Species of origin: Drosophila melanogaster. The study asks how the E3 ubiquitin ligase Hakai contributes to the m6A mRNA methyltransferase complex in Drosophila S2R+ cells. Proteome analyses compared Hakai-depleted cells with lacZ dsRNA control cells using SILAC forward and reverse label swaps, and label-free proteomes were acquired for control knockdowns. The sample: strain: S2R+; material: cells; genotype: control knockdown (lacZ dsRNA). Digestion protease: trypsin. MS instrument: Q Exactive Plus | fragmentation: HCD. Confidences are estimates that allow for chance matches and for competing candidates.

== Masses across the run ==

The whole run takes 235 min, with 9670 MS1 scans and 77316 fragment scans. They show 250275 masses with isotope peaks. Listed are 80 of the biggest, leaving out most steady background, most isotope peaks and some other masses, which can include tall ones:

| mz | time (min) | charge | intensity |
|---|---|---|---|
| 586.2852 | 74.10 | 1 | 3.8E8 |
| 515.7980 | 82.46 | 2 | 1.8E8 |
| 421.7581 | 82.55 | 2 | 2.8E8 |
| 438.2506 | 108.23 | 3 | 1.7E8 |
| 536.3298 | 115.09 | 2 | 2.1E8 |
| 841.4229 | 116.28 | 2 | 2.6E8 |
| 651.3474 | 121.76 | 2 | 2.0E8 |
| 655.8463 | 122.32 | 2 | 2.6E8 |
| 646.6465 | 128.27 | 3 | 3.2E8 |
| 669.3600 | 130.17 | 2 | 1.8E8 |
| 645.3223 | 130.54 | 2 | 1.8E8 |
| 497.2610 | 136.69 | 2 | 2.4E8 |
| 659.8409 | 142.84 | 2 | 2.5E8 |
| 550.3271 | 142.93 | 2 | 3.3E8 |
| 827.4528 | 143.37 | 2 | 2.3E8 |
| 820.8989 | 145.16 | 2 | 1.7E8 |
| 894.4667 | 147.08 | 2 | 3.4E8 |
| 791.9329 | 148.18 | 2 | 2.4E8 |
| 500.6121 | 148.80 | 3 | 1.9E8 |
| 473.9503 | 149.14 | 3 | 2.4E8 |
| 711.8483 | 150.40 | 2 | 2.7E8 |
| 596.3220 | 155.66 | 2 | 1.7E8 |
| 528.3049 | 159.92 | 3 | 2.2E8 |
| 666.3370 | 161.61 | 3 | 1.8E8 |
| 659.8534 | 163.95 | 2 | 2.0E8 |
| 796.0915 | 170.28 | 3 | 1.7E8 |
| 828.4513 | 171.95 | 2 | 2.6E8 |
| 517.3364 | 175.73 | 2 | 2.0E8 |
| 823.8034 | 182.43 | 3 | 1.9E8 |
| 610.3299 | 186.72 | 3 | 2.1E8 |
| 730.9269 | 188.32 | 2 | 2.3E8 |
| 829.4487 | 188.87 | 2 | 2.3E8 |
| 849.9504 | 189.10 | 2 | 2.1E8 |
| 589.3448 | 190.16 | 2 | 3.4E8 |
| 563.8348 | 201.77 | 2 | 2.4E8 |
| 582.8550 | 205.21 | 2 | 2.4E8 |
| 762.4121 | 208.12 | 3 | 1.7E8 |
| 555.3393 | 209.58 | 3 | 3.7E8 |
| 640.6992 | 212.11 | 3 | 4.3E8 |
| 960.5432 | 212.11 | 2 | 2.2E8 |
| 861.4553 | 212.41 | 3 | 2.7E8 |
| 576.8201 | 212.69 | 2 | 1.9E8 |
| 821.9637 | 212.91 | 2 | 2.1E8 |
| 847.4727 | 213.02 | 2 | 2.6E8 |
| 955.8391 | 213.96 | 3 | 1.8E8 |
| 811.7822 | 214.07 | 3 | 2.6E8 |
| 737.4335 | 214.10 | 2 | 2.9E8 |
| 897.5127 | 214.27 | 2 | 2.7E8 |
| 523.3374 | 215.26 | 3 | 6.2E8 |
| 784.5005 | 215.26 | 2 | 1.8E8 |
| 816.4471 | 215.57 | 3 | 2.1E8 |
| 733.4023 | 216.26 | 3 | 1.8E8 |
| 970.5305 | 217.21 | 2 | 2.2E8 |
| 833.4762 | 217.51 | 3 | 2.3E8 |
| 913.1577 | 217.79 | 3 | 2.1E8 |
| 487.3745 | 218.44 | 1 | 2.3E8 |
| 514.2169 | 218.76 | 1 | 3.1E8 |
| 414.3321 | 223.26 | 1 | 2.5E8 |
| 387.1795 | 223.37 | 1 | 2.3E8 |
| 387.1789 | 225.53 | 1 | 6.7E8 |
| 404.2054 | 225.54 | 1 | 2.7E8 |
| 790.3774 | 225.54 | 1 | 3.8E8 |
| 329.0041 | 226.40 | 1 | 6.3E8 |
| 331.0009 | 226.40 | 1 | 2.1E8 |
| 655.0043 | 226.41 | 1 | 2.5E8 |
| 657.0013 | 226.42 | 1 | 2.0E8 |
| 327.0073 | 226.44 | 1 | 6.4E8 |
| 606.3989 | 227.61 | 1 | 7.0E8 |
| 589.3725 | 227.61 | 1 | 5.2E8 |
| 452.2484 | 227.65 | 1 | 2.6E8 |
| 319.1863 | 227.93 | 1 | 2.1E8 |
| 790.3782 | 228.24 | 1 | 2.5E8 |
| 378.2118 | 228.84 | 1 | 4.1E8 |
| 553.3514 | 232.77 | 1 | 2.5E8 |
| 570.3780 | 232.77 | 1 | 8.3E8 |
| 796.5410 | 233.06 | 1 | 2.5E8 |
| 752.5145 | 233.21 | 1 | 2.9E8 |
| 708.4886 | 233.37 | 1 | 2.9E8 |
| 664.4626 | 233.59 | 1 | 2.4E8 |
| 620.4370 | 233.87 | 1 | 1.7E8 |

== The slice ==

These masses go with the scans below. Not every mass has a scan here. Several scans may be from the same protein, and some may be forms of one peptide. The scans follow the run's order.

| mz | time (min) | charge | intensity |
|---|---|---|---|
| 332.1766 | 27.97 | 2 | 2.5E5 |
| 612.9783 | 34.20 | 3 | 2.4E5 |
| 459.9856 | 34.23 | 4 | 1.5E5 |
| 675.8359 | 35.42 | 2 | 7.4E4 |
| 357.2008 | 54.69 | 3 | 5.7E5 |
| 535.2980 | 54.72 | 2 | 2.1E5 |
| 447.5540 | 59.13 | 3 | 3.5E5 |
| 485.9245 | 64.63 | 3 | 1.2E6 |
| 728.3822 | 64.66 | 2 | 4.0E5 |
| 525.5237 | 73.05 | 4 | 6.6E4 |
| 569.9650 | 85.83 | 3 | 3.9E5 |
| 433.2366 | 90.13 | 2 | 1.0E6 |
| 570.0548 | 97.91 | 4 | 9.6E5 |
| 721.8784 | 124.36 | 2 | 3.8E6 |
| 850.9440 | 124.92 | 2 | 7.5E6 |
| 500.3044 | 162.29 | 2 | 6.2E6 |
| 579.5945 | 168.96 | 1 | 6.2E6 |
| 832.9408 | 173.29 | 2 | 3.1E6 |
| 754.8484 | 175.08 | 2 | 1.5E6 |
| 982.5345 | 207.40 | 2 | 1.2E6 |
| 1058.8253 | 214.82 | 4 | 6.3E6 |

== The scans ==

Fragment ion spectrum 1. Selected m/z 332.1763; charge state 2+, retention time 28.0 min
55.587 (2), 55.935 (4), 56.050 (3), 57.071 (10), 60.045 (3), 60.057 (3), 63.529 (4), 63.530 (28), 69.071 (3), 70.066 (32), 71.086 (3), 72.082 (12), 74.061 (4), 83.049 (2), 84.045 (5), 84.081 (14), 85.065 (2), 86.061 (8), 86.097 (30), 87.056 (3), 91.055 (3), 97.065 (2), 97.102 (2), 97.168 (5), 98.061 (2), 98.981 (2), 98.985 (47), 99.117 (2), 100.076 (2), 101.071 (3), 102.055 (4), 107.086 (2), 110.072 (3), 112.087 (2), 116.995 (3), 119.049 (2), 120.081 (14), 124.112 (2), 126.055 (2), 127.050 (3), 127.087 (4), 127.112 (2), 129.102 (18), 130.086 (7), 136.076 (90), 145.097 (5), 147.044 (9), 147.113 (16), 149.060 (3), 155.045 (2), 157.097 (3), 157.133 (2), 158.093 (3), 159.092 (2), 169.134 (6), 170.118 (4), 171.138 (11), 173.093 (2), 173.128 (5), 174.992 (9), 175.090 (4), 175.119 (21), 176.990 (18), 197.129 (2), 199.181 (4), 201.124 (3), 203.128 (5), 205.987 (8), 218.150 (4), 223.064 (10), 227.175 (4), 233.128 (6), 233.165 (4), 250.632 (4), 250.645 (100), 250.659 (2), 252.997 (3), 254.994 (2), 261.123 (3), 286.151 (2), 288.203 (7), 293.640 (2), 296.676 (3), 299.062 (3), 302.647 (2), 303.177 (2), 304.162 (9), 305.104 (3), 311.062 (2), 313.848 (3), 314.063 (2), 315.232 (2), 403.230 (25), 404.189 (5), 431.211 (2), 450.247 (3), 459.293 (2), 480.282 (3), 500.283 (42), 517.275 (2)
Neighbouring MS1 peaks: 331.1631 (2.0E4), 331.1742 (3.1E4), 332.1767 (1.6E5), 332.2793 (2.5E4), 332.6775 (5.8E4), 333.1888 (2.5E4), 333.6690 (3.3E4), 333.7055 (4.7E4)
ID: none found

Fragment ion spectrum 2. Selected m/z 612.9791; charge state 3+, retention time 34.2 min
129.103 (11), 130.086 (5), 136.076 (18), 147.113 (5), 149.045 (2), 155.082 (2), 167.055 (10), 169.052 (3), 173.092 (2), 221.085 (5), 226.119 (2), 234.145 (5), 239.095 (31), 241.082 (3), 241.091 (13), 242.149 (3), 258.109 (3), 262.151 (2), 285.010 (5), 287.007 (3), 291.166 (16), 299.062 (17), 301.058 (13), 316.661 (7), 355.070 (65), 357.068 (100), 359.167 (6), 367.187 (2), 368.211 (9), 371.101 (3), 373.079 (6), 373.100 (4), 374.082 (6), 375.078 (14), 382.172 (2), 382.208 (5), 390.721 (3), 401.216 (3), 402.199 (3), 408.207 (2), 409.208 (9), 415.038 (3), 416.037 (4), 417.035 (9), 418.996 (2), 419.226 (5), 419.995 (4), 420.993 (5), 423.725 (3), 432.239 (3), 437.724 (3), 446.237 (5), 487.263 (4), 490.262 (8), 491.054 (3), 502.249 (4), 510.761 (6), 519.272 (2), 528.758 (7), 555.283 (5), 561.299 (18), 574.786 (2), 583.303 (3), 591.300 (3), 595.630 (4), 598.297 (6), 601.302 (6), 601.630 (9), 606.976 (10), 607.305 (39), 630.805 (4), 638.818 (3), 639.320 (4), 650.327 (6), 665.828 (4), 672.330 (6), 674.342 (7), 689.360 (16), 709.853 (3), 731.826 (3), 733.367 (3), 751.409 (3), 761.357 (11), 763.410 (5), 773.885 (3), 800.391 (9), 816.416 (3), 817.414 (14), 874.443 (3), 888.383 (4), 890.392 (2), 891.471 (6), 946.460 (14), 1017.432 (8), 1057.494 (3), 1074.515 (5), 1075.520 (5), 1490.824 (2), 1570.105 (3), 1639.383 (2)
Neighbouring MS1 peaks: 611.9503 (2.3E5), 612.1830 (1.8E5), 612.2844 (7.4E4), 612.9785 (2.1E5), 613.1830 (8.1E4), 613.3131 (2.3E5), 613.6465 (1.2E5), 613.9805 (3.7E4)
ID: RSDKYLQEQQAAQGSK
Confidence: 0.99
Explained peaks: 147.113 (y1+) | 234.145 (y2+) | 291.166 (y3+) | 419.226 (y4+) | 490.262 (y5+) | 561.299 (y6+) | 689.360 (y7+) | 817.414 (y8+) | 409.208 (y8++) | 946.460 (y9+) | 1074.515 (y10+) | 359.167 (b3+) | 487.263 (b4+) | 650.327 (b5+) | 763.410 (b6+) | 382.208 (b6++) | 891.471 (b7+) | 446.237 (b7++) | 510.761 (b8++) | 574.786 (b9++) | 638.818 (b10++) | 674.342 (b11++) | 709.853 (b12++) | 773.885 (b13++) | 129.103 (y1-H2O+) | 130.086 (y1-NH3+) | 401.216 (y4-H2O+) | 402.199 (y4-NH3+) | 672.330 (y7-NH3+) | 800.391 (y8-NH3+) | 1057.494 (y10-NH3+) | 528.758 (y10-H2O++) | 316.661 (b5-H2O++) | 874.443 (b7-NH3+) | 437.724 (b7-NH3++) | 502.249 (b8-NH3++) | 665.828 (b11-NH3++) | 606.976 (parent-H2O+++) | 607.305 (parent-NH3+++) | 136.076 (immonium Y) | 639.320 (b10++ 13C) | 1075.520 (y10+ 13C)

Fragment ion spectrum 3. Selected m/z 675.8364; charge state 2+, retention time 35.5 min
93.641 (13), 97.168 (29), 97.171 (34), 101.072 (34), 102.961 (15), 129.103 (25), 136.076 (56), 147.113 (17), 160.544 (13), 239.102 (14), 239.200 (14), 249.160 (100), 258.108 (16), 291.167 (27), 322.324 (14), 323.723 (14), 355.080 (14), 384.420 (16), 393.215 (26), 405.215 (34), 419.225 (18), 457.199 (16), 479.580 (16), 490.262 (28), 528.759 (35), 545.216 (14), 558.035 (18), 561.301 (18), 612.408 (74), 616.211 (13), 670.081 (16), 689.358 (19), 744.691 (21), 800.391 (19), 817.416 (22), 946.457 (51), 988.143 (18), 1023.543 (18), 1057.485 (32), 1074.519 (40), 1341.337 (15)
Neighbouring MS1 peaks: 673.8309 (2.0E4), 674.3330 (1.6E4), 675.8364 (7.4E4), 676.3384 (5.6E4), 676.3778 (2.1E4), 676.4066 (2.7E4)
Compared with scan 2, the neutral mass is about 486.26 Da lighter. Recurring here: scan 2's y3+, y4+, y5+, y6+, y7+, y8+, y9+ and y10+. Moved by the same mass: that scan's b7+ to 405.215 (b3+ here).
ID: YLQEQQAAQGSK
Confidence: 0.99
Explained peaks: 147.113 (y1+) | 291.167 (y3+) | 419.225 (y4+) | 490.262 (y5+) | 561.301 (y6+) | 689.358 (y7+) | 817.416 (y8+) | 946.457 (y9+) | 1074.519 (y10+) | 405.215 (b3+) | 129.103 (y1-H2O+) | 800.391 (y8-NH3+) | 1057.485 (y10-NH3+) | 528.759 (y10-H2O++) | 249.160 (a2+) | 258.108 (internal QE) | 101.072 (immonium Q) | 136.076 (immonium Y)

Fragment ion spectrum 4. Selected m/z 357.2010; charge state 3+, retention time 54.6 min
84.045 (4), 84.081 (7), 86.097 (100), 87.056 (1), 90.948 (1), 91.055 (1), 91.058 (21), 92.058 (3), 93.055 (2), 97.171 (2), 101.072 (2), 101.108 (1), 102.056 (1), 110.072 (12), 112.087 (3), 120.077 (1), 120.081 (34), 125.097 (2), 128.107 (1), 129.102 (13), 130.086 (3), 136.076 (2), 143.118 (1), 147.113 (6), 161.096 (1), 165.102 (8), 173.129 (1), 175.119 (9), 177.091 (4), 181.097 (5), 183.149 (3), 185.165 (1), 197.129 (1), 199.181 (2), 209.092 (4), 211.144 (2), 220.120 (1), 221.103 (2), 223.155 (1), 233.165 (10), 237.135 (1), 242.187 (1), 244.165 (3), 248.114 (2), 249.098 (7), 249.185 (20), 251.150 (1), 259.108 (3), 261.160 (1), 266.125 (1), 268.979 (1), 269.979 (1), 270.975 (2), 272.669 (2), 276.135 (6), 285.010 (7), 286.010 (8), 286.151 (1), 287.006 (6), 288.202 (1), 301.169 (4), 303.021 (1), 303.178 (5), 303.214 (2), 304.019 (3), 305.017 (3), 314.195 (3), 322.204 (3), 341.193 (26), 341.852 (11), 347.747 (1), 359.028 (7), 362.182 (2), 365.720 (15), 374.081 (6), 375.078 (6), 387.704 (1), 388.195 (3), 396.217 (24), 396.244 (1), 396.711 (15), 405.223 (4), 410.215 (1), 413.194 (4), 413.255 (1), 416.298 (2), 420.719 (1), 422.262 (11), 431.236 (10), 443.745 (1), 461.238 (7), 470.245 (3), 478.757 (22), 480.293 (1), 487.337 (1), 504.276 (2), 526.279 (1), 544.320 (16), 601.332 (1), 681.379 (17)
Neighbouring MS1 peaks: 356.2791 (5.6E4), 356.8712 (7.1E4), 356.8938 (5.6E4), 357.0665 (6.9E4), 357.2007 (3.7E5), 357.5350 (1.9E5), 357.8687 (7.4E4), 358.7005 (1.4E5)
ID: LFQHLQQR
Confidence: 0.99
Explained peaks: 175.119 (y1+) | 303.178 (y2+) | 431.236 (y3+) | 544.320 (y4+) | 681.379 (y5+) | 341.193 (y5++) | 405.223 (y6++) | 478.757 (y7++) | 261.160 (b2+) | 526.279 (b4+) | 286.151 (y2-NH3+) | 396.711 (y6-NH3++) | 470.245 (y7-NH3++) | 233.165 (a2+) | 223.155 (internal HL-CO) | 251.150 (internal HL) | 266.125 (internal QH) | 276.135 (internal FQ) | 413.194 (internal FQH) | 84.045 (immonium Q-NH3) | 86.097 (immonium L/I) | 101.072 (immonium Q) | 110.072 (immonium H) | 112.087 (immonium R-NH3) | 120.081 (immonium F)

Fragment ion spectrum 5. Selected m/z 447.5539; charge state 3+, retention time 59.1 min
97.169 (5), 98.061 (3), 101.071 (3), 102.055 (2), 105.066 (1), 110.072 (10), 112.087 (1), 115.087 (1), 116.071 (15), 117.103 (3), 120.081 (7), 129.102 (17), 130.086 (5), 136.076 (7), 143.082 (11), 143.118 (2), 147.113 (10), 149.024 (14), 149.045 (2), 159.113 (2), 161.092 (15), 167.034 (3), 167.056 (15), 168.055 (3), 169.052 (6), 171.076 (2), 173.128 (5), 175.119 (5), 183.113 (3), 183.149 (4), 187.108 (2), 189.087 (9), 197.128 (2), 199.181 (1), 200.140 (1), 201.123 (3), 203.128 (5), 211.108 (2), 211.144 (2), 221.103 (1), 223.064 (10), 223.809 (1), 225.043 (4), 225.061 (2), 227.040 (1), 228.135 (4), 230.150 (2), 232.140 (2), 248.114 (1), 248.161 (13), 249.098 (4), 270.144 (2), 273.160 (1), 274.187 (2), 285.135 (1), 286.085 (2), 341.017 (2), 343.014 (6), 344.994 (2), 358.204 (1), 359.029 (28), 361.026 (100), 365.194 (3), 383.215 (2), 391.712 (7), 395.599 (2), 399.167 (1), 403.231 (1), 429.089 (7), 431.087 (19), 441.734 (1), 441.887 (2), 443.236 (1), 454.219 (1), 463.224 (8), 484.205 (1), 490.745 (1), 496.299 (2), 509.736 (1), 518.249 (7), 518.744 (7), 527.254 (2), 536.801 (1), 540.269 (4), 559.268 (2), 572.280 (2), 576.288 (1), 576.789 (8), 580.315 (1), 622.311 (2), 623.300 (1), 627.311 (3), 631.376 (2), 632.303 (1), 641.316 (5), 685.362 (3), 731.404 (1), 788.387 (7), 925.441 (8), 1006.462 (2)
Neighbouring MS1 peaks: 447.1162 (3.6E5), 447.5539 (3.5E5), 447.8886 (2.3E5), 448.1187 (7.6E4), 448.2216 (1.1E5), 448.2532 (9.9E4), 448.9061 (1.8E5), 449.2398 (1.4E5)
ID: STVQHFTYETK
Confidence: 0.99
Explained peaks: 147.113 (y1+) | 248.161 (y2+) | 540.269 (y4+) | 641.316 (y5+) | 788.387 (y6+) | 925.441 (y7+) | 463.224 (y7++) | 527.254 (y8++) | 576.789 (y9++) | 627.311 (y10++) | 189.087 (b2+) | 129.102 (y1-H2O+) | 130.086 (y1-NH3+) | 230.150 (y2-H2O+) | 116.071 (y2-NH3++) | 623.300 (y5-H2O+) | 454.219 (y7-H2O++) | 518.249 (y8-H2O++) | 518.744 (y8-NH3++) | 171.076 (b2-H2O+) | 270.144 (b3-H2O+) | 161.092 (a2+) | 365.194 (internal VQH) | 101.071 (immonium Q) | 102.055 (immonium E) | 110.072 (immonium H) | 120.081 (immonium F) | 136.076 (immonium Y)

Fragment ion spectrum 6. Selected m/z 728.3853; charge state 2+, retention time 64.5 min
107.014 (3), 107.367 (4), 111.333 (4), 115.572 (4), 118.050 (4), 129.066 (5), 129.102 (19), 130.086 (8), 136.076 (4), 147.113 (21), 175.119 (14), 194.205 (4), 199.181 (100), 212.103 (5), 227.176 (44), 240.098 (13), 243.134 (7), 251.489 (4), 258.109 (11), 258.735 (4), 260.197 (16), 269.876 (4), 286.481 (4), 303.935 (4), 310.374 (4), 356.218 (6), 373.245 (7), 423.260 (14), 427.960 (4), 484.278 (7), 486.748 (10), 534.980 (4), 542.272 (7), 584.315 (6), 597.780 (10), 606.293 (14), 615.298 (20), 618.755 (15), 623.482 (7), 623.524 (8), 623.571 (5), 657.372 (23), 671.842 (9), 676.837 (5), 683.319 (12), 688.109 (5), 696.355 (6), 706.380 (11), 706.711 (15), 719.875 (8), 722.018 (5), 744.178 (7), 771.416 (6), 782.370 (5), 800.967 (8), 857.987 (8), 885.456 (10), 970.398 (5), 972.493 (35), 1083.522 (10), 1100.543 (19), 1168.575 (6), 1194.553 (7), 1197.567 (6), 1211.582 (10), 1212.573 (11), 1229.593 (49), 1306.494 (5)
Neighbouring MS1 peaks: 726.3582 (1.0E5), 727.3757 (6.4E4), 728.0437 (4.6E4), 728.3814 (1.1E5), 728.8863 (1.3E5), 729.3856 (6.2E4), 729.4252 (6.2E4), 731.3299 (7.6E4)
ID: LIEQSNNPHYLK
Confidence: 0.99
Explained peaks: 147.113 (y1+) | 260.197 (y2+) | 423.260 (y3+) | 657.372 (y5+) | 771.416 (y6+) | 885.456 (y7+) | 972.493 (y8+) | 486.748 (y8++) | 1100.543 (y9+) | 1229.593 (y10+) | 615.298 (y10++) | 671.842 (y11++) | 227.176 (b2+) | 356.218 (b3+) | 484.278 (b4+) | 129.102 (y1-H2O+) | 130.086 (y1-NH3+) | 1083.522 (y9-NH3+) | 1211.582 (y10-H2O+) | 1212.573 (y10-NH3+) | 606.293 (y10-H2O++) | 782.370 (b7-NH3+) | 199.181 (a2+) | 719.875 (parent-NH3++) | 212.103 (internal NP) | 240.098 (internal EQ-H2O) | 243.134 (internal IE) | 258.109 (internal EQ) | 136.076 (immonium Y)

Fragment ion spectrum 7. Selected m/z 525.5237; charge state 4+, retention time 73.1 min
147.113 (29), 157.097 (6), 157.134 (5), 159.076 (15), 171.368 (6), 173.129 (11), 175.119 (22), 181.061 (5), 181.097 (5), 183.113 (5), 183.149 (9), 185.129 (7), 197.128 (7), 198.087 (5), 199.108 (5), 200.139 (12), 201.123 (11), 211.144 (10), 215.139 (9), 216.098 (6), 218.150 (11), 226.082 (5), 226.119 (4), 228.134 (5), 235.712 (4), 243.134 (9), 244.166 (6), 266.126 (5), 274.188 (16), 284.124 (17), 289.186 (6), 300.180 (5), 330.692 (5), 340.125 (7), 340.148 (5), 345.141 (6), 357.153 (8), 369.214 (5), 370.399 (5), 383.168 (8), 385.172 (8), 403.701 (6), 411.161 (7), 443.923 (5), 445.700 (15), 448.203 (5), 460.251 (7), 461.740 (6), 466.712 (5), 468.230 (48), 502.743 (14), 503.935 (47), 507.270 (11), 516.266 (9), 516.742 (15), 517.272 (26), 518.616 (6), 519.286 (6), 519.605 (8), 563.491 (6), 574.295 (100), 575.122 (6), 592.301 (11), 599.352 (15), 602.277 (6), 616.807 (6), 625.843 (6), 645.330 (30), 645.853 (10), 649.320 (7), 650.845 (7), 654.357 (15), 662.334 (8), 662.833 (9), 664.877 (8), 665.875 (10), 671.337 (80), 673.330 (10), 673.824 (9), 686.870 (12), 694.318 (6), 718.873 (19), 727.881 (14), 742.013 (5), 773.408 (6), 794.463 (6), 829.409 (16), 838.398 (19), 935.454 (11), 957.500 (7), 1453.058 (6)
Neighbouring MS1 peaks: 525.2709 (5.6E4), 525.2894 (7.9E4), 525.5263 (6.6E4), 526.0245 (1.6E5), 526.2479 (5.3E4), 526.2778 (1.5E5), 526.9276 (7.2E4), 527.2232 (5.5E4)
ID: SAADKENLKTPADLAGGGNAAK
Confidence: 0.99
Explained peaks: 147.113 (y1+) | 218.150 (y2+) | 289.186 (y3+) | 460.251 (y5+) | 517.272 (y6+) | 574.295 (y7+) | 645.330 (y8+) | 159.076 (b2+) | 345.141 (b4+) | 602.277 (b6+) | 829.409 (b8+) | 957.500 (b9+) | 671.337 (b13++) | 727.881 (b14++) | 200.139 (y2-H2O+) | 201.123 (y2-NH3+) | 662.334 (b13-H2O++) | 718.873 (b14-H2O++) | 284.124 (internal PAD) | 385.172 (internal TPAD) | 662.833 (b13-H2O++ 13C)

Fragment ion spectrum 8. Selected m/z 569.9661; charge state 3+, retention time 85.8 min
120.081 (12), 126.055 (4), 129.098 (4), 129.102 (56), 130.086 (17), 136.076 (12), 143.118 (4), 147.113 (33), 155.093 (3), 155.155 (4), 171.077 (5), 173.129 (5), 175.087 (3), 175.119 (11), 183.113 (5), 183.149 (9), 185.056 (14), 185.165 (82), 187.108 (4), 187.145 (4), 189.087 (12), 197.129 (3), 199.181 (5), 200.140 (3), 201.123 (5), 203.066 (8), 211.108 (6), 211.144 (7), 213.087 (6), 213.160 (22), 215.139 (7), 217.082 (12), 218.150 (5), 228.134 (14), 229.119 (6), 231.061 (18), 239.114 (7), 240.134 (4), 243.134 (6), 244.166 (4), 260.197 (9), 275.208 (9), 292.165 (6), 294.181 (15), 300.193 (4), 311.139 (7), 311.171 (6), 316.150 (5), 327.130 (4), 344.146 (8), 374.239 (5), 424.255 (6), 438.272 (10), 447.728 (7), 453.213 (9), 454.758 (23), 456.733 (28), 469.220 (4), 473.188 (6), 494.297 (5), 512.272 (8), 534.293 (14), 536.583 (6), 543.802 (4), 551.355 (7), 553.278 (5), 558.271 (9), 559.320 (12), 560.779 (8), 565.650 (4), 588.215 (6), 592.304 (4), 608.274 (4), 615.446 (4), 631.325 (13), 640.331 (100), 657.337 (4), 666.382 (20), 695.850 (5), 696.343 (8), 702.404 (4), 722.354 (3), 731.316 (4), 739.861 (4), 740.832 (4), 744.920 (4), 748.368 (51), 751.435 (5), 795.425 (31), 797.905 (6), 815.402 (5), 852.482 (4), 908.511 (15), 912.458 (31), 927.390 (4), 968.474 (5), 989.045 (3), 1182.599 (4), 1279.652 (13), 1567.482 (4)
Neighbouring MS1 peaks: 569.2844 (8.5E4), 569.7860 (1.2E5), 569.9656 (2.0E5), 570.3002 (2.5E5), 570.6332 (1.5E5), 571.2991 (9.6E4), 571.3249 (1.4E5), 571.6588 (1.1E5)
ID: LVSEPDNTTKETVFK
Confidence: 0.99
Explained peaks: 147.113 (y1+) | 294.181 (y2+) | 197.129 (y3++) | 494.297 (y4+) | 751.435 (y6+) | 852.482 (y7+) | 534.293 (y9++) | 1182.599 (y10+) | 1279.652 (y11+) | 640.331 (y11++) | 748.368 (y13++) | 797.905 (y14++) | 213.160 (b2+) | 300.193 (b3+) | 129.102 (y1-H2O+) | 130.086 (y1-NH3+) | 631.325 (y11-H2O++) | 695.850 (y12-H2O++) | 696.343 (y12-NH3++) | 739.861 (y13-NH3++) | 185.165 (a2+) | 316.150 (internal VSE) | 327.130 (internal PDN) | 120.081 (immonium F)

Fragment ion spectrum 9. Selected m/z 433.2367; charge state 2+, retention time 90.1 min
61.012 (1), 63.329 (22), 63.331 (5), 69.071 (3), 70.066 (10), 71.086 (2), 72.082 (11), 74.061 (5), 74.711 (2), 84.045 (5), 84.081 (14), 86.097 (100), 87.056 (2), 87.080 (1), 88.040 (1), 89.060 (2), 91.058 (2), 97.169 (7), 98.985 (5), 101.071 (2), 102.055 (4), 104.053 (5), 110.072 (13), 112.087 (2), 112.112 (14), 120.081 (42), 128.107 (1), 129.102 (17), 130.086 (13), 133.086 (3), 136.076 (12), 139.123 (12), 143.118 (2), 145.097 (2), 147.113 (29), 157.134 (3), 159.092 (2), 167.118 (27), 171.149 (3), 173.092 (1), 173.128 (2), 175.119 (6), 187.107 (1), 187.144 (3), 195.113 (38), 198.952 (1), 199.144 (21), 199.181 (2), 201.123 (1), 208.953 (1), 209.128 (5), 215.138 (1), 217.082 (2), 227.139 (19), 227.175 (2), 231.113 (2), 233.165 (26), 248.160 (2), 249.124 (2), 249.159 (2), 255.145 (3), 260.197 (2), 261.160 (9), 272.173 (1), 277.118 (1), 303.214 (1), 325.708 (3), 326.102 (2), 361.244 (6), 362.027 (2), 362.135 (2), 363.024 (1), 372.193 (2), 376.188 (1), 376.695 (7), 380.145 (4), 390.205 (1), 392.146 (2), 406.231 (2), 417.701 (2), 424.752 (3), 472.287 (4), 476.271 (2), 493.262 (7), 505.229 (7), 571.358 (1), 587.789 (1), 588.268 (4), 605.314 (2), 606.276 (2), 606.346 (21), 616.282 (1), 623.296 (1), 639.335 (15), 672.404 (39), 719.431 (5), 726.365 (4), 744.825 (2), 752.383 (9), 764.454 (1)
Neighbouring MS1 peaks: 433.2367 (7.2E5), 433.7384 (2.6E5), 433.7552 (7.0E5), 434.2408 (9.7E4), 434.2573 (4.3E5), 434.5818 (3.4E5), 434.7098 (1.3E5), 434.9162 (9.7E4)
ID: FIDELTK
Confidence: 0.30
Explained peaks: 147.113 (y1+) | 248.160 (y2+) | 361.244 (y3+) | 605.314 (y5+) | 261.160 (b2+) | 376.188 (b3+) | 505.229 (b4+) | 129.102 (y1-H2O+) | 130.086 (y1-NH3+) | 233.165 (a2+) | 74.061 (immonium T) | 84.045 (immonium E-H2O) | 84.081 (immonium K-NH3) | 86.097 (immonium L/I) | 88.040 (immonium D) | 102.055 (immonium E) | 120.081 (immonium F)

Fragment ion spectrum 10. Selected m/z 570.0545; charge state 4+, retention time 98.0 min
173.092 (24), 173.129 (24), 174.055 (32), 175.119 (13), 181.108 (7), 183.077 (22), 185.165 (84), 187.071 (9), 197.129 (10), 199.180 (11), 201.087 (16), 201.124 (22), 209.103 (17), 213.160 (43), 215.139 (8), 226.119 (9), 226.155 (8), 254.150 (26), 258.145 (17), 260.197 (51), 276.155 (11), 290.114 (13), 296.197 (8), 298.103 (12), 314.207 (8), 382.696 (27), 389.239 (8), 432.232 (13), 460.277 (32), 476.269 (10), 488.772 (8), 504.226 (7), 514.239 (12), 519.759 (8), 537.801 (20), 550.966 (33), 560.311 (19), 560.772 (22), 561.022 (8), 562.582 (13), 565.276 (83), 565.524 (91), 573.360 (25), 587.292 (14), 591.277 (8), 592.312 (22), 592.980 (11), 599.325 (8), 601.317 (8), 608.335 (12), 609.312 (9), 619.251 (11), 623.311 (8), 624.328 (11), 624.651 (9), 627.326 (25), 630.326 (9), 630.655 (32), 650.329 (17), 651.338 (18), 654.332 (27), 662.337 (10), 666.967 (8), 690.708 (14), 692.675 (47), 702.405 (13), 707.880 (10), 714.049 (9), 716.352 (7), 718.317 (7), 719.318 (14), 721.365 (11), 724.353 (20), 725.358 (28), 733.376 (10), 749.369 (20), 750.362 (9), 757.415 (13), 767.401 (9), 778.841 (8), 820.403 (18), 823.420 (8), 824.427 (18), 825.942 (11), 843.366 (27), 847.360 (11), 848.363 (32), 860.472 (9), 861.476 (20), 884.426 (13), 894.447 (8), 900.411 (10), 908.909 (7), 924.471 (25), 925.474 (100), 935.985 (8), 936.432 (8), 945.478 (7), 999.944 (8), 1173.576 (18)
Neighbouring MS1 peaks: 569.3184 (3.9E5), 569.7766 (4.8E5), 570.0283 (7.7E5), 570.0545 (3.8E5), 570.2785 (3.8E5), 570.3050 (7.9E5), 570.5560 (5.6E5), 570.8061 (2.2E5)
ID: HATFGIHVIKPQQASGESLEK
Confidence: 0.99
Explained peaks: 276.155 (y2+) | 389.239 (y3+) | 476.269 (y4+) | 662.337 (y6+) | 749.369 (y7+) | 820.403 (y8+) | 1173.576 (y11+) | 587.292 (y11++) | 651.338 (y12++) | 707.880 (y13++) | 757.415 (y14++) | 825.942 (y15++) | 550.966 (y15+++) | 714.049 (y20+++) | 209.103 (b2+) | 514.239 (b5+) | 627.326 (b6+) | 382.696 (b7++) | 432.232 (b8++) | 488.772 (b9++) | 601.317 (b17+++) | 630.326 (b18+++) | 258.145 (y2-H2O+) | 609.312 (b6-H2O+) | 935.985 (b18-H2O++) | 181.108 (a2+)
Looks chimeric with: LVTVTDM[+15.9949]LTK (2+, m/z 568.81): 213.160 (b2+) | 314.207 (b3+) | 623.311 (y5+) | 724.353 (y6+) | 823.420 (y7+) | 924.471 (y8+)

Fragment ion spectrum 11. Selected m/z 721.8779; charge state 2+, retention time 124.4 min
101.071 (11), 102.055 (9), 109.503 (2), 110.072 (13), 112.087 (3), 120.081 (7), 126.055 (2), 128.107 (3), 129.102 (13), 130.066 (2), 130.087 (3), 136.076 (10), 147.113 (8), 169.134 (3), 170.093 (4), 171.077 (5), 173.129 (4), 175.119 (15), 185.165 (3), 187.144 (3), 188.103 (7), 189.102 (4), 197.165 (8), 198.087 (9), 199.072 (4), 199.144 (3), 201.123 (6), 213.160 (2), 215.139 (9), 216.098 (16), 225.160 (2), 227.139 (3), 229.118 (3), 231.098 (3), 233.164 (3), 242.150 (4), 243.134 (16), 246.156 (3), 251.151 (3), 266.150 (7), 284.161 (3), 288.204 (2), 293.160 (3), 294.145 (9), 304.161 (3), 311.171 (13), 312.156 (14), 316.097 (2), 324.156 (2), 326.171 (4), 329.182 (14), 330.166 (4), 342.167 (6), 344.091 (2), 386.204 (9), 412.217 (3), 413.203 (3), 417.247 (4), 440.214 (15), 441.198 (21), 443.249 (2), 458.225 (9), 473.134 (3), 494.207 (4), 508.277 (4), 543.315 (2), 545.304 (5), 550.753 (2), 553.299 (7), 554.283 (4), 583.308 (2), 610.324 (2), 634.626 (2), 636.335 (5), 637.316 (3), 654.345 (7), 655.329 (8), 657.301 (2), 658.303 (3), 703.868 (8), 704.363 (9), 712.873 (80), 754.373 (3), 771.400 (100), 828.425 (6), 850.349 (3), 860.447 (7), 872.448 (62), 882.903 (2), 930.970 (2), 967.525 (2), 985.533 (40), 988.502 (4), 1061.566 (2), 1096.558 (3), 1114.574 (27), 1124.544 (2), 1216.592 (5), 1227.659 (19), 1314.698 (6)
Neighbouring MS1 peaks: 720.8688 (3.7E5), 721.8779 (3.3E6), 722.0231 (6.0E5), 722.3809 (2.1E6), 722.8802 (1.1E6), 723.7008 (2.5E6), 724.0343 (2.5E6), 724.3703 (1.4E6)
ID: QSLELTPEQLER
Confidence: 0.99
Explained peaks: 175.119 (y1+) | 304.161 (y2+) | 417.247 (y3+) | 545.304 (y4+) | 771.400 (y6+) | 386.204 (y6++) | 872.448 (y7+) | 985.533 (y8+) | 1114.574 (y9+) | 1227.659 (y10+) | 1314.698 (y11+) | 216.098 (b2+) | 329.182 (b3+) | 458.225 (b4+) | 754.373 (y6-NH3+) | 967.525 (y8-H2O+) | 1096.558 (y9-H2O+) | 198.087 (b2-H2O+) | 199.072 (b2-NH3+) | 311.171 (b3-H2O+) | 312.156 (b3-NH3+) | 440.214 (b4-H2O+) | 441.198 (b4-NH3+) | 553.299 (b5-H2O+) | 554.283 (b5-NH3+) | 654.345 (b6-H2O+) | 655.329 (b6-NH3+) | 101.071 (a1+) | 188.103 (a2+) | 712.873 (parent-H2O++) | 173.129 (internal SL-CO) | 187.144 (internal LT-CO) | 201.123 (internal SL) | 215.139 (internal LT) | 242.150 (internal QL) | 243.134 (internal LE) | 330.166 (internal SLE) | 443.249 (internal SLEL) | 102.055 (immonium E) | 112.087 (immonium R-NH3)

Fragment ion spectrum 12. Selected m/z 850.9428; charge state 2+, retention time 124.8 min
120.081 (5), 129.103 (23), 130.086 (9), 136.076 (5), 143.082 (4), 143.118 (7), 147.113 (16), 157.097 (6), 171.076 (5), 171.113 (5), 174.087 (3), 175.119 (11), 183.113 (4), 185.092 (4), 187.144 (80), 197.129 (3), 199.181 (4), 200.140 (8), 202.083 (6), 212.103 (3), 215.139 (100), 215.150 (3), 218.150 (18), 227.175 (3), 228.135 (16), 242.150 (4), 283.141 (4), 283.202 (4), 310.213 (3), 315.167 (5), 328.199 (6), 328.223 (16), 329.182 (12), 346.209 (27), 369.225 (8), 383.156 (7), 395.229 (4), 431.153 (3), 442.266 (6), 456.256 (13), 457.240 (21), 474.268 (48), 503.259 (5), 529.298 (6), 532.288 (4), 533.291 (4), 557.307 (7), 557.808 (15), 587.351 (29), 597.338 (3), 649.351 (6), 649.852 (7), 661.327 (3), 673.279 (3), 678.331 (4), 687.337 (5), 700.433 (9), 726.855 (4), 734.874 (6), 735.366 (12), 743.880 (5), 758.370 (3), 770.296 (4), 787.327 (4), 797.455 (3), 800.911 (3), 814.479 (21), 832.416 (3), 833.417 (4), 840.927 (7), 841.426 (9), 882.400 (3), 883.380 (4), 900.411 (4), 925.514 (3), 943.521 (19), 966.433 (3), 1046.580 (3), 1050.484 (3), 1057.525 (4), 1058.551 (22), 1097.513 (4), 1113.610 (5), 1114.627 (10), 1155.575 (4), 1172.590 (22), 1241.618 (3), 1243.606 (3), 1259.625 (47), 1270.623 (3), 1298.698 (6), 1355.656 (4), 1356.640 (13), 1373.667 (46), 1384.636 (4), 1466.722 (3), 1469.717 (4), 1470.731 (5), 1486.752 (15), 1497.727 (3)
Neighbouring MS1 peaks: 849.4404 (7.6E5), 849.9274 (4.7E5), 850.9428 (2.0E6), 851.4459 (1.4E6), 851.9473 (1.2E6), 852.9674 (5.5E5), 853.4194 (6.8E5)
ID: TLLNSNDENLIQQAK
Confidence: 0.99
Explained peaks: 147.113 (y1+) | 218.150 (y2+) | 346.209 (y3+) | 474.268 (y4+) | 587.351 (y5+) | 700.433 (y6+) | 814.479 (y7+) | 943.521 (y8+) | 1058.551 (y9+) | 1172.590 (y10+) | 1259.625 (y11+) | 1373.667 (y12+) | 687.337 (y12++) | 1486.752 (y13+) | 743.880 (y13++) | 215.139 (b2+) | 328.223 (b3+) | 442.266 (b4+) | 529.298 (b5+) | 758.370 (b7+) | 129.103 (y1-H2O+) | 130.086 (y1-NH3+) | 200.140 (y2-H2O+) | 328.199 (y3-H2O+) | 329.182 (y3-NH3+) | 456.256 (y4-H2O+) | 457.240 (y4-NH3+) | 797.455 (y7-NH3+) | 925.514 (y8-H2O+) | 1155.575 (y10-NH3+) | 1241.618 (y11-H2O+) | 1356.640 (y12-NH3+) | 678.331 (y12-H2O++) | 1469.717 (y13-NH3+) | 734.874 (y13-H2O++) | 735.366 (y13-NH3++) | 197.129 (b2-H2O+) | 310.213 (b3-H2O+) | 1097.513 (b10-NH3+) | 1466.722 (b13-NH3+) | 187.144 (a2+) | 174.087 (internal NS-CO) | 199.181 (internal LL-CO) | 202.083 (internal NS) | 227.175 (internal LL) | 228.135 (internal LN) | 242.150 (internal IQ) | 315.167 (internal LNS) | 431.153 (internal NSND) | 1470.731 (y13-NH3+ 13C)

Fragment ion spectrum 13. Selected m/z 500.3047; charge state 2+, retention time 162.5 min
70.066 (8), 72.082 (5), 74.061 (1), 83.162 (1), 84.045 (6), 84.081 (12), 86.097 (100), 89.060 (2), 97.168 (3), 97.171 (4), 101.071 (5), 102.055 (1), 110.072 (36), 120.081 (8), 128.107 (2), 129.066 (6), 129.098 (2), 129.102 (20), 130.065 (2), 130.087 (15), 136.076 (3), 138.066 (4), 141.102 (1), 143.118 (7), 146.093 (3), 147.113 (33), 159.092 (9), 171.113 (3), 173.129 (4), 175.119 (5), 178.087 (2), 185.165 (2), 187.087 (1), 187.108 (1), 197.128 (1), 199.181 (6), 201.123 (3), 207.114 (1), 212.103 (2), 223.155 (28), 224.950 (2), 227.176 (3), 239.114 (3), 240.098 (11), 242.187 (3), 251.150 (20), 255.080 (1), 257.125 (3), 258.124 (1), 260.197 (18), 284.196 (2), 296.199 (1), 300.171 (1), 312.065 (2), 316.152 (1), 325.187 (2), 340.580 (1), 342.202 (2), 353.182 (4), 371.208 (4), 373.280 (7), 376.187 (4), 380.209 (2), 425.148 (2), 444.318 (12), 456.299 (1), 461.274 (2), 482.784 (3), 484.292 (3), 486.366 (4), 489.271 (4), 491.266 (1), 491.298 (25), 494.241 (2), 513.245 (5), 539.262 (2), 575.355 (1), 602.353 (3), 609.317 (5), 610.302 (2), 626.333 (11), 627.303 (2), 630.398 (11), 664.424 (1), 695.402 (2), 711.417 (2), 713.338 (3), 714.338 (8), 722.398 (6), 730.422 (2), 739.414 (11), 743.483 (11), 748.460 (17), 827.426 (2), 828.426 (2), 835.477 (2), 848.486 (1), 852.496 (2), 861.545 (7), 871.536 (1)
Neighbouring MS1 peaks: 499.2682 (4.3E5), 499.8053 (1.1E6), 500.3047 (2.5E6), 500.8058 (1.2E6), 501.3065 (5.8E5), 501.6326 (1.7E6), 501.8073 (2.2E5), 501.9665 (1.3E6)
ID: QQLWALLK
Confidence: 0.99
Explained peaks: 147.113 (y1+) | 260.197 (y2+) | 373.280 (y3+) | 444.318 (y4+) | 630.398 (y5+) | 743.483 (y6+) | 871.536 (y7+) | 257.125 (b2+) | 129.102 (y1-H2O+) | 130.087 (y1-NH3+) | 242.187 (y2-H2O+) | 239.114 (b2-H2O+) | 240.098 (b2-NH3+) | 353.182 (b3-NH3+) | 539.262 (b4-NH3+) | 609.317 (b5-H2O+) | 610.302 (b5-NH3+) | 722.398 (b6-H2O+) | 835.477 (b7-H2O+) | 101.071 (a1+) | 491.298 (parent-H2O++) | 199.181 (internal LL-CO) | 227.176 (internal LL) | 258.124 (internal WA) | 300.171 (internal LW) | 371.208 (internal LWA) | 484.292 (internal LWAL) | 84.045 (immonium Q-NH3) | 84.081 (immonium K-NH3) | 86.097 (immonium L/I) | 159.092 (immonium W)
Looks chimeric with: HIFDLLLK (2+, m/z 499.80): 251.150 (b2+) | 486.366 (y4+) | 513.245 (b4+) | 626.333 (b5+) | 739.414 (b6+) | 748.460 (y6+) | 852.496 (b7+) | 861.545 (y7+)

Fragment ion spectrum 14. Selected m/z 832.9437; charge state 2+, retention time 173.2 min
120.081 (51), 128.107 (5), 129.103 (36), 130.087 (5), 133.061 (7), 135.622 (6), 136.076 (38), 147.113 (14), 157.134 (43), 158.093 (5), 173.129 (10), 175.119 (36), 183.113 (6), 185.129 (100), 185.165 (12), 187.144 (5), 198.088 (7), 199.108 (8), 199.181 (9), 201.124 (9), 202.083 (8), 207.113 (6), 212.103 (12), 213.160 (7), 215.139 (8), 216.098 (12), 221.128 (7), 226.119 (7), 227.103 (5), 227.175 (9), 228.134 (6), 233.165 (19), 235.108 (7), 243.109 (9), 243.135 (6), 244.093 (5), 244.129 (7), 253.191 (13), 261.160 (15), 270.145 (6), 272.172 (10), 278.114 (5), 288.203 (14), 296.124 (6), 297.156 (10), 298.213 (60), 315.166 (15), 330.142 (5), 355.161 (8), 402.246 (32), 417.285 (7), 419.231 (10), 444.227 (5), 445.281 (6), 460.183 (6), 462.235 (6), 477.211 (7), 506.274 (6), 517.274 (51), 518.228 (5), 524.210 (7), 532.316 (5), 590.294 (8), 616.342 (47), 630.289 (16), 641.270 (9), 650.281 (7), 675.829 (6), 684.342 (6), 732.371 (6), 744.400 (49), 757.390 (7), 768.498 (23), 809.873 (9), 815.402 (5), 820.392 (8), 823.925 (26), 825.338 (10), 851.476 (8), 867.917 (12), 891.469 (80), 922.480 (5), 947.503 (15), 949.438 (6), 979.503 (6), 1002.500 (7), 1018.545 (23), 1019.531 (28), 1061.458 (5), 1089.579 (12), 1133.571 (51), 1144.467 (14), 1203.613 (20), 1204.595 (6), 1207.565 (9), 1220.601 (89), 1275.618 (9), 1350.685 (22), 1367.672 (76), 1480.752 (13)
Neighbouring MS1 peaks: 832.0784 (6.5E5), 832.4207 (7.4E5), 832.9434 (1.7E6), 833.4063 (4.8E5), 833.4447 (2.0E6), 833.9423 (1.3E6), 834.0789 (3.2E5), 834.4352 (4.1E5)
ID: AIIFSNQFQVDNLR
Confidence: 0.99
Explained peaks: 175.119 (y1+) | 288.203 (y2+) | 402.246 (y3+) | 517.274 (y4+) | 616.342 (y5+) | 744.400 (y6+) | 891.469 (y7+) | 1019.531 (y8+) | 1133.571 (y9+) | 1220.601 (y10+) | 1367.672 (y11+) | 684.342 (y11++) | 1480.752 (y12+) | 185.129 (b2+) | 298.213 (b3+) | 445.281 (b4+) | 532.316 (b5+) | 158.093 (y1-NH3+) | 1002.500 (y8-NH3+) | 675.829 (y11-NH3++) | 732.371 (y12-NH3++) | 757.390 (b7-NH3+) | 157.134 (a2+) | 417.285 (a4+) | 199.181 (internal II-CO) | 202.083 (internal SN) | 207.113 (internal FS-CO) | 227.175 (internal II) | 228.134 (internal QV) | 233.165 (internal IF-CO) | 235.108 (internal FS) | 243.109 (internal NQ) | 261.160 (internal IF) | 330.142 (internal SNQ) | 462.235 (internal IFSN) | 477.211 (internal FSNQ) | 120.081 (immonium F)
Looks chimeric with: ISEEC[+125.0477]GGVM[+15.9949]ISFPR (2+, m/z 833.38): 201.124 (b2+) | 272.172 (y2+) | 506.274 (y4+) | 922.480 (y8+) | 979.503 (y9+) | 1207.565 (y10+)

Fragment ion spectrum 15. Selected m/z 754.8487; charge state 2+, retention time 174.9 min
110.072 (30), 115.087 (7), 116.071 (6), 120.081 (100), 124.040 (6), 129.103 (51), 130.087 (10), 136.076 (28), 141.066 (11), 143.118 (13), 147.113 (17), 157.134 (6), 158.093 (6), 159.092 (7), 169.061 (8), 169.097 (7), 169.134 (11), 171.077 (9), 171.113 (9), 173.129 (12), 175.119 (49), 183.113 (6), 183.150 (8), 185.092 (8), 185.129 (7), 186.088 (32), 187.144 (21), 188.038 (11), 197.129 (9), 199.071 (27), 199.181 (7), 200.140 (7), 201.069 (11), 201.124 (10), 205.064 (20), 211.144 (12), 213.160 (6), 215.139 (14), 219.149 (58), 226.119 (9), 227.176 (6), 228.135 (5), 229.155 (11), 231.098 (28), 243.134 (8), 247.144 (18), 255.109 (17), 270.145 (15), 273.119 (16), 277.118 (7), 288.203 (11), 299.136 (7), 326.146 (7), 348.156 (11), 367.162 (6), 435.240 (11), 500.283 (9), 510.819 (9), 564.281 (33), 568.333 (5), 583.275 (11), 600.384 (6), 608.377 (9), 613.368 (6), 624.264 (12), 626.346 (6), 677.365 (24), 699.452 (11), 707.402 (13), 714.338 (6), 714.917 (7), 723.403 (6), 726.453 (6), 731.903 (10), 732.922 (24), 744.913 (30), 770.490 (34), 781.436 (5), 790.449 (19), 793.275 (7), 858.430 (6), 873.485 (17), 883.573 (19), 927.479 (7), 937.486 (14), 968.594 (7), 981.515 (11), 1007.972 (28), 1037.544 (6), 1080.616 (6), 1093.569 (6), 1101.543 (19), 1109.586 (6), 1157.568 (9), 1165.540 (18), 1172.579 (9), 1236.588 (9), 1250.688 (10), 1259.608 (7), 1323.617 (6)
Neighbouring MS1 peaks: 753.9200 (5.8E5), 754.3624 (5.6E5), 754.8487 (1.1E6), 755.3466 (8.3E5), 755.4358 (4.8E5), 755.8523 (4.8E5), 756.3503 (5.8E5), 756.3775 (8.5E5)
ID: ANSAC[+125.0477]M[+15.9949]LIEM[+15.9949]LR
Confidence: 0.99
Explained peaks: 175.119 (y1+) | 288.203 (y2+) | 435.240 (y3+) | 564.281 (y4+) | 677.365 (y5+) | 790.449 (y6+) | 937.486 (y7+) | 1165.540 (y8+) | 583.275 (y8++) | 1236.588 (y9+) | 1323.617 (y10+) | 186.088 (b2+) | 273.119 (b3+) | 500.283 (y4-CH4SO+) | 613.368 (y5-CH4SO+) | 726.453 (y6-CH4SO+) | 873.485 (y7-CH4SO+) | 1101.543 (y8-CH4SO+) | 1172.579 (y9-CH4SO+) | 1259.608 (y10-CH4SO+) | 169.061 (b2-NH3+) | 255.109 (b3-H2O+) | 326.146 (b4-H2O+) | 158.093 (a2+)

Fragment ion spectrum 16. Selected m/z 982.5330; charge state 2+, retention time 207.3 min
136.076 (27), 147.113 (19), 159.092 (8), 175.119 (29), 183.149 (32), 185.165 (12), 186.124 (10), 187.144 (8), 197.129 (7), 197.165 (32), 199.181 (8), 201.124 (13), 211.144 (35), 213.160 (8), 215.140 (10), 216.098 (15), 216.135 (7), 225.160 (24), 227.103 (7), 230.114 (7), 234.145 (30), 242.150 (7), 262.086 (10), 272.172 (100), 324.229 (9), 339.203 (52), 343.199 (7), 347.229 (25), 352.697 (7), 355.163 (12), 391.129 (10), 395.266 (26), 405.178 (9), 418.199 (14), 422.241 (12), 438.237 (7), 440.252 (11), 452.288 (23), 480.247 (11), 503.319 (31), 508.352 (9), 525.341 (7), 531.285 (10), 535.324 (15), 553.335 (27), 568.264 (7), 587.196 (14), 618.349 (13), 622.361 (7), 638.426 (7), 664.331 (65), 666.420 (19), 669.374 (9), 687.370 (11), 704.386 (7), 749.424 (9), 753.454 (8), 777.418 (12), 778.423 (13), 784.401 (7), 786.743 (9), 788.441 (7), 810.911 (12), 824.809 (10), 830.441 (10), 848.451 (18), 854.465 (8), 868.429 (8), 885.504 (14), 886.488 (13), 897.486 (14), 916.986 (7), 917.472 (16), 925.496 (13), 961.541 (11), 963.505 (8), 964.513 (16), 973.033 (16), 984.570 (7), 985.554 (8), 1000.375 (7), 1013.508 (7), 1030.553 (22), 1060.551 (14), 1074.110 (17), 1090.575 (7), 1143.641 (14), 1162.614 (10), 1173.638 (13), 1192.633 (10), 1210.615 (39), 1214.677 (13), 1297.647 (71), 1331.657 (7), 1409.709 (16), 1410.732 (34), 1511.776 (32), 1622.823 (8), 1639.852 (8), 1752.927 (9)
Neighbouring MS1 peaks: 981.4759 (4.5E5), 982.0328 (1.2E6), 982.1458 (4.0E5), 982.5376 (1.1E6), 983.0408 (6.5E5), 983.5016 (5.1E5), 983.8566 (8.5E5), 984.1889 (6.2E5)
ID: LPLQTLSC[+125.0477]PPGLDGVISK via the M+1 peak
Confidence: 0.99
Explained peaks: 147.113 (y1+) | 234.145 (y2+) | 347.229 (y3+) | 503.319 (y5+) | 618.349 (y6+) | 885.504 (y9+) | 1210.615 (y11+) | 1297.647 (y12+) | 1410.732 (y13+) | 1511.776 (y14+) | 1639.852 (y15+) | 1752.927 (y16+) | 925.496 (y17++) | 211.144 (b2+) | 324.229 (b3+) | 452.288 (b4+) | 553.335 (b5+) | 666.420 (b6+) | 753.454 (b7+) | 216.135 (y2-H2O+) | 1622.823 (y15-NH3+) | 916.986 (y17-NH3++) | 535.324 (b5-H2O+) | 963.505 (b8-H2O+) | 1060.551 (b9-H2O+) | 183.149 (a2+) | 525.341 (a5+) | 638.426 (a6+) | 973.033 (parent-H2O++) | 339.203 (internal PLQ) | 343.199 (internal LQT) | 440.252 (internal PLQT) | 480.247 (internal PPGLD) | 964.513 (b8-H2O+ 13C)

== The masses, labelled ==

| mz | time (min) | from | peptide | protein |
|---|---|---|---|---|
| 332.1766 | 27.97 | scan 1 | unlabelled | - |
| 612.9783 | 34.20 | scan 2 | RSDKYLQEQQAAQGSK | g |
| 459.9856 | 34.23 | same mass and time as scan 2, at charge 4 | RSDKYLQEQQAAQGSK | g |
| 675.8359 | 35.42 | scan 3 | YLQEQQAAQGSK | g |
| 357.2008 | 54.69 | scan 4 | LFQHLQQR | LD30416p (Q95RG7) |
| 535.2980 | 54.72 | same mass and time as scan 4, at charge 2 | LFQHLQQR | LD30416p (Q95RG7) |
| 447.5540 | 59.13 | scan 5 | STVQHFTYETK | LD30416p (Q95RG7) |
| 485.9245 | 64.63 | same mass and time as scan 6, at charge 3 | LIEQSNNPHYLK | g |
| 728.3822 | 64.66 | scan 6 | LIEQSNNPHYLK | g |
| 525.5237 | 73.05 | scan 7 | SAADKENLKTPADLAGGGNAAK | g |
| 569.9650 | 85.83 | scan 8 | LVSEPDNTTKETVFK | LD30416p (Q95RG7) |
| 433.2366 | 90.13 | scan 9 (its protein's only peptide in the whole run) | FIDELTK (only a guess) | NFAT, if the peptide is right (rests on one peptide) |
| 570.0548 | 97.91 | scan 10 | HATFGIHVIKPQQASGESLEK | LD30416p (Q95RG7) |
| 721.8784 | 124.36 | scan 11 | QSLELTPEQLER | g |
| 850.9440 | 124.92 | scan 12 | TLLNSNDENLIQQAK | LD30416p (Q95RG7) |
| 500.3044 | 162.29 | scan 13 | QQLWALLK | LD30416p (Q95RG7) |
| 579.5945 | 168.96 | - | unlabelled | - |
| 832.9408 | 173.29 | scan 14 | AIIFSNQFQVDNLR | LD30416p (Q95RG7) |
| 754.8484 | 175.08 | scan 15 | ANSAC[+125.0477]M[+15.9949]LIEM[+15.9949]LR | g |
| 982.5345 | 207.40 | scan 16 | LPLQTLSC[+125.0477]PPGLDGVISK via the M+1 peak | LD30416p (Q95RG7) |
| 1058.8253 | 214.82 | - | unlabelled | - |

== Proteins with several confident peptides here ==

- Scans 2, 3, 6, 7, 11 and 15: 6 peptides of AP-3 complex subunit delta (g, P54362). These scans cover residues 569-580, 682-693, 699-710, 752-767 and 856-877 of its 1034 residues.
- Scans 4, 5, 8, 10, 12, 13, 14 and 16: 8 peptides of LD30416p (l(2)05287, Q95RG7). These scans cover residues 324-334, 454-467, 538-555, 577-599, 611-625, 659-666 and 916-936 of its 1071 residues.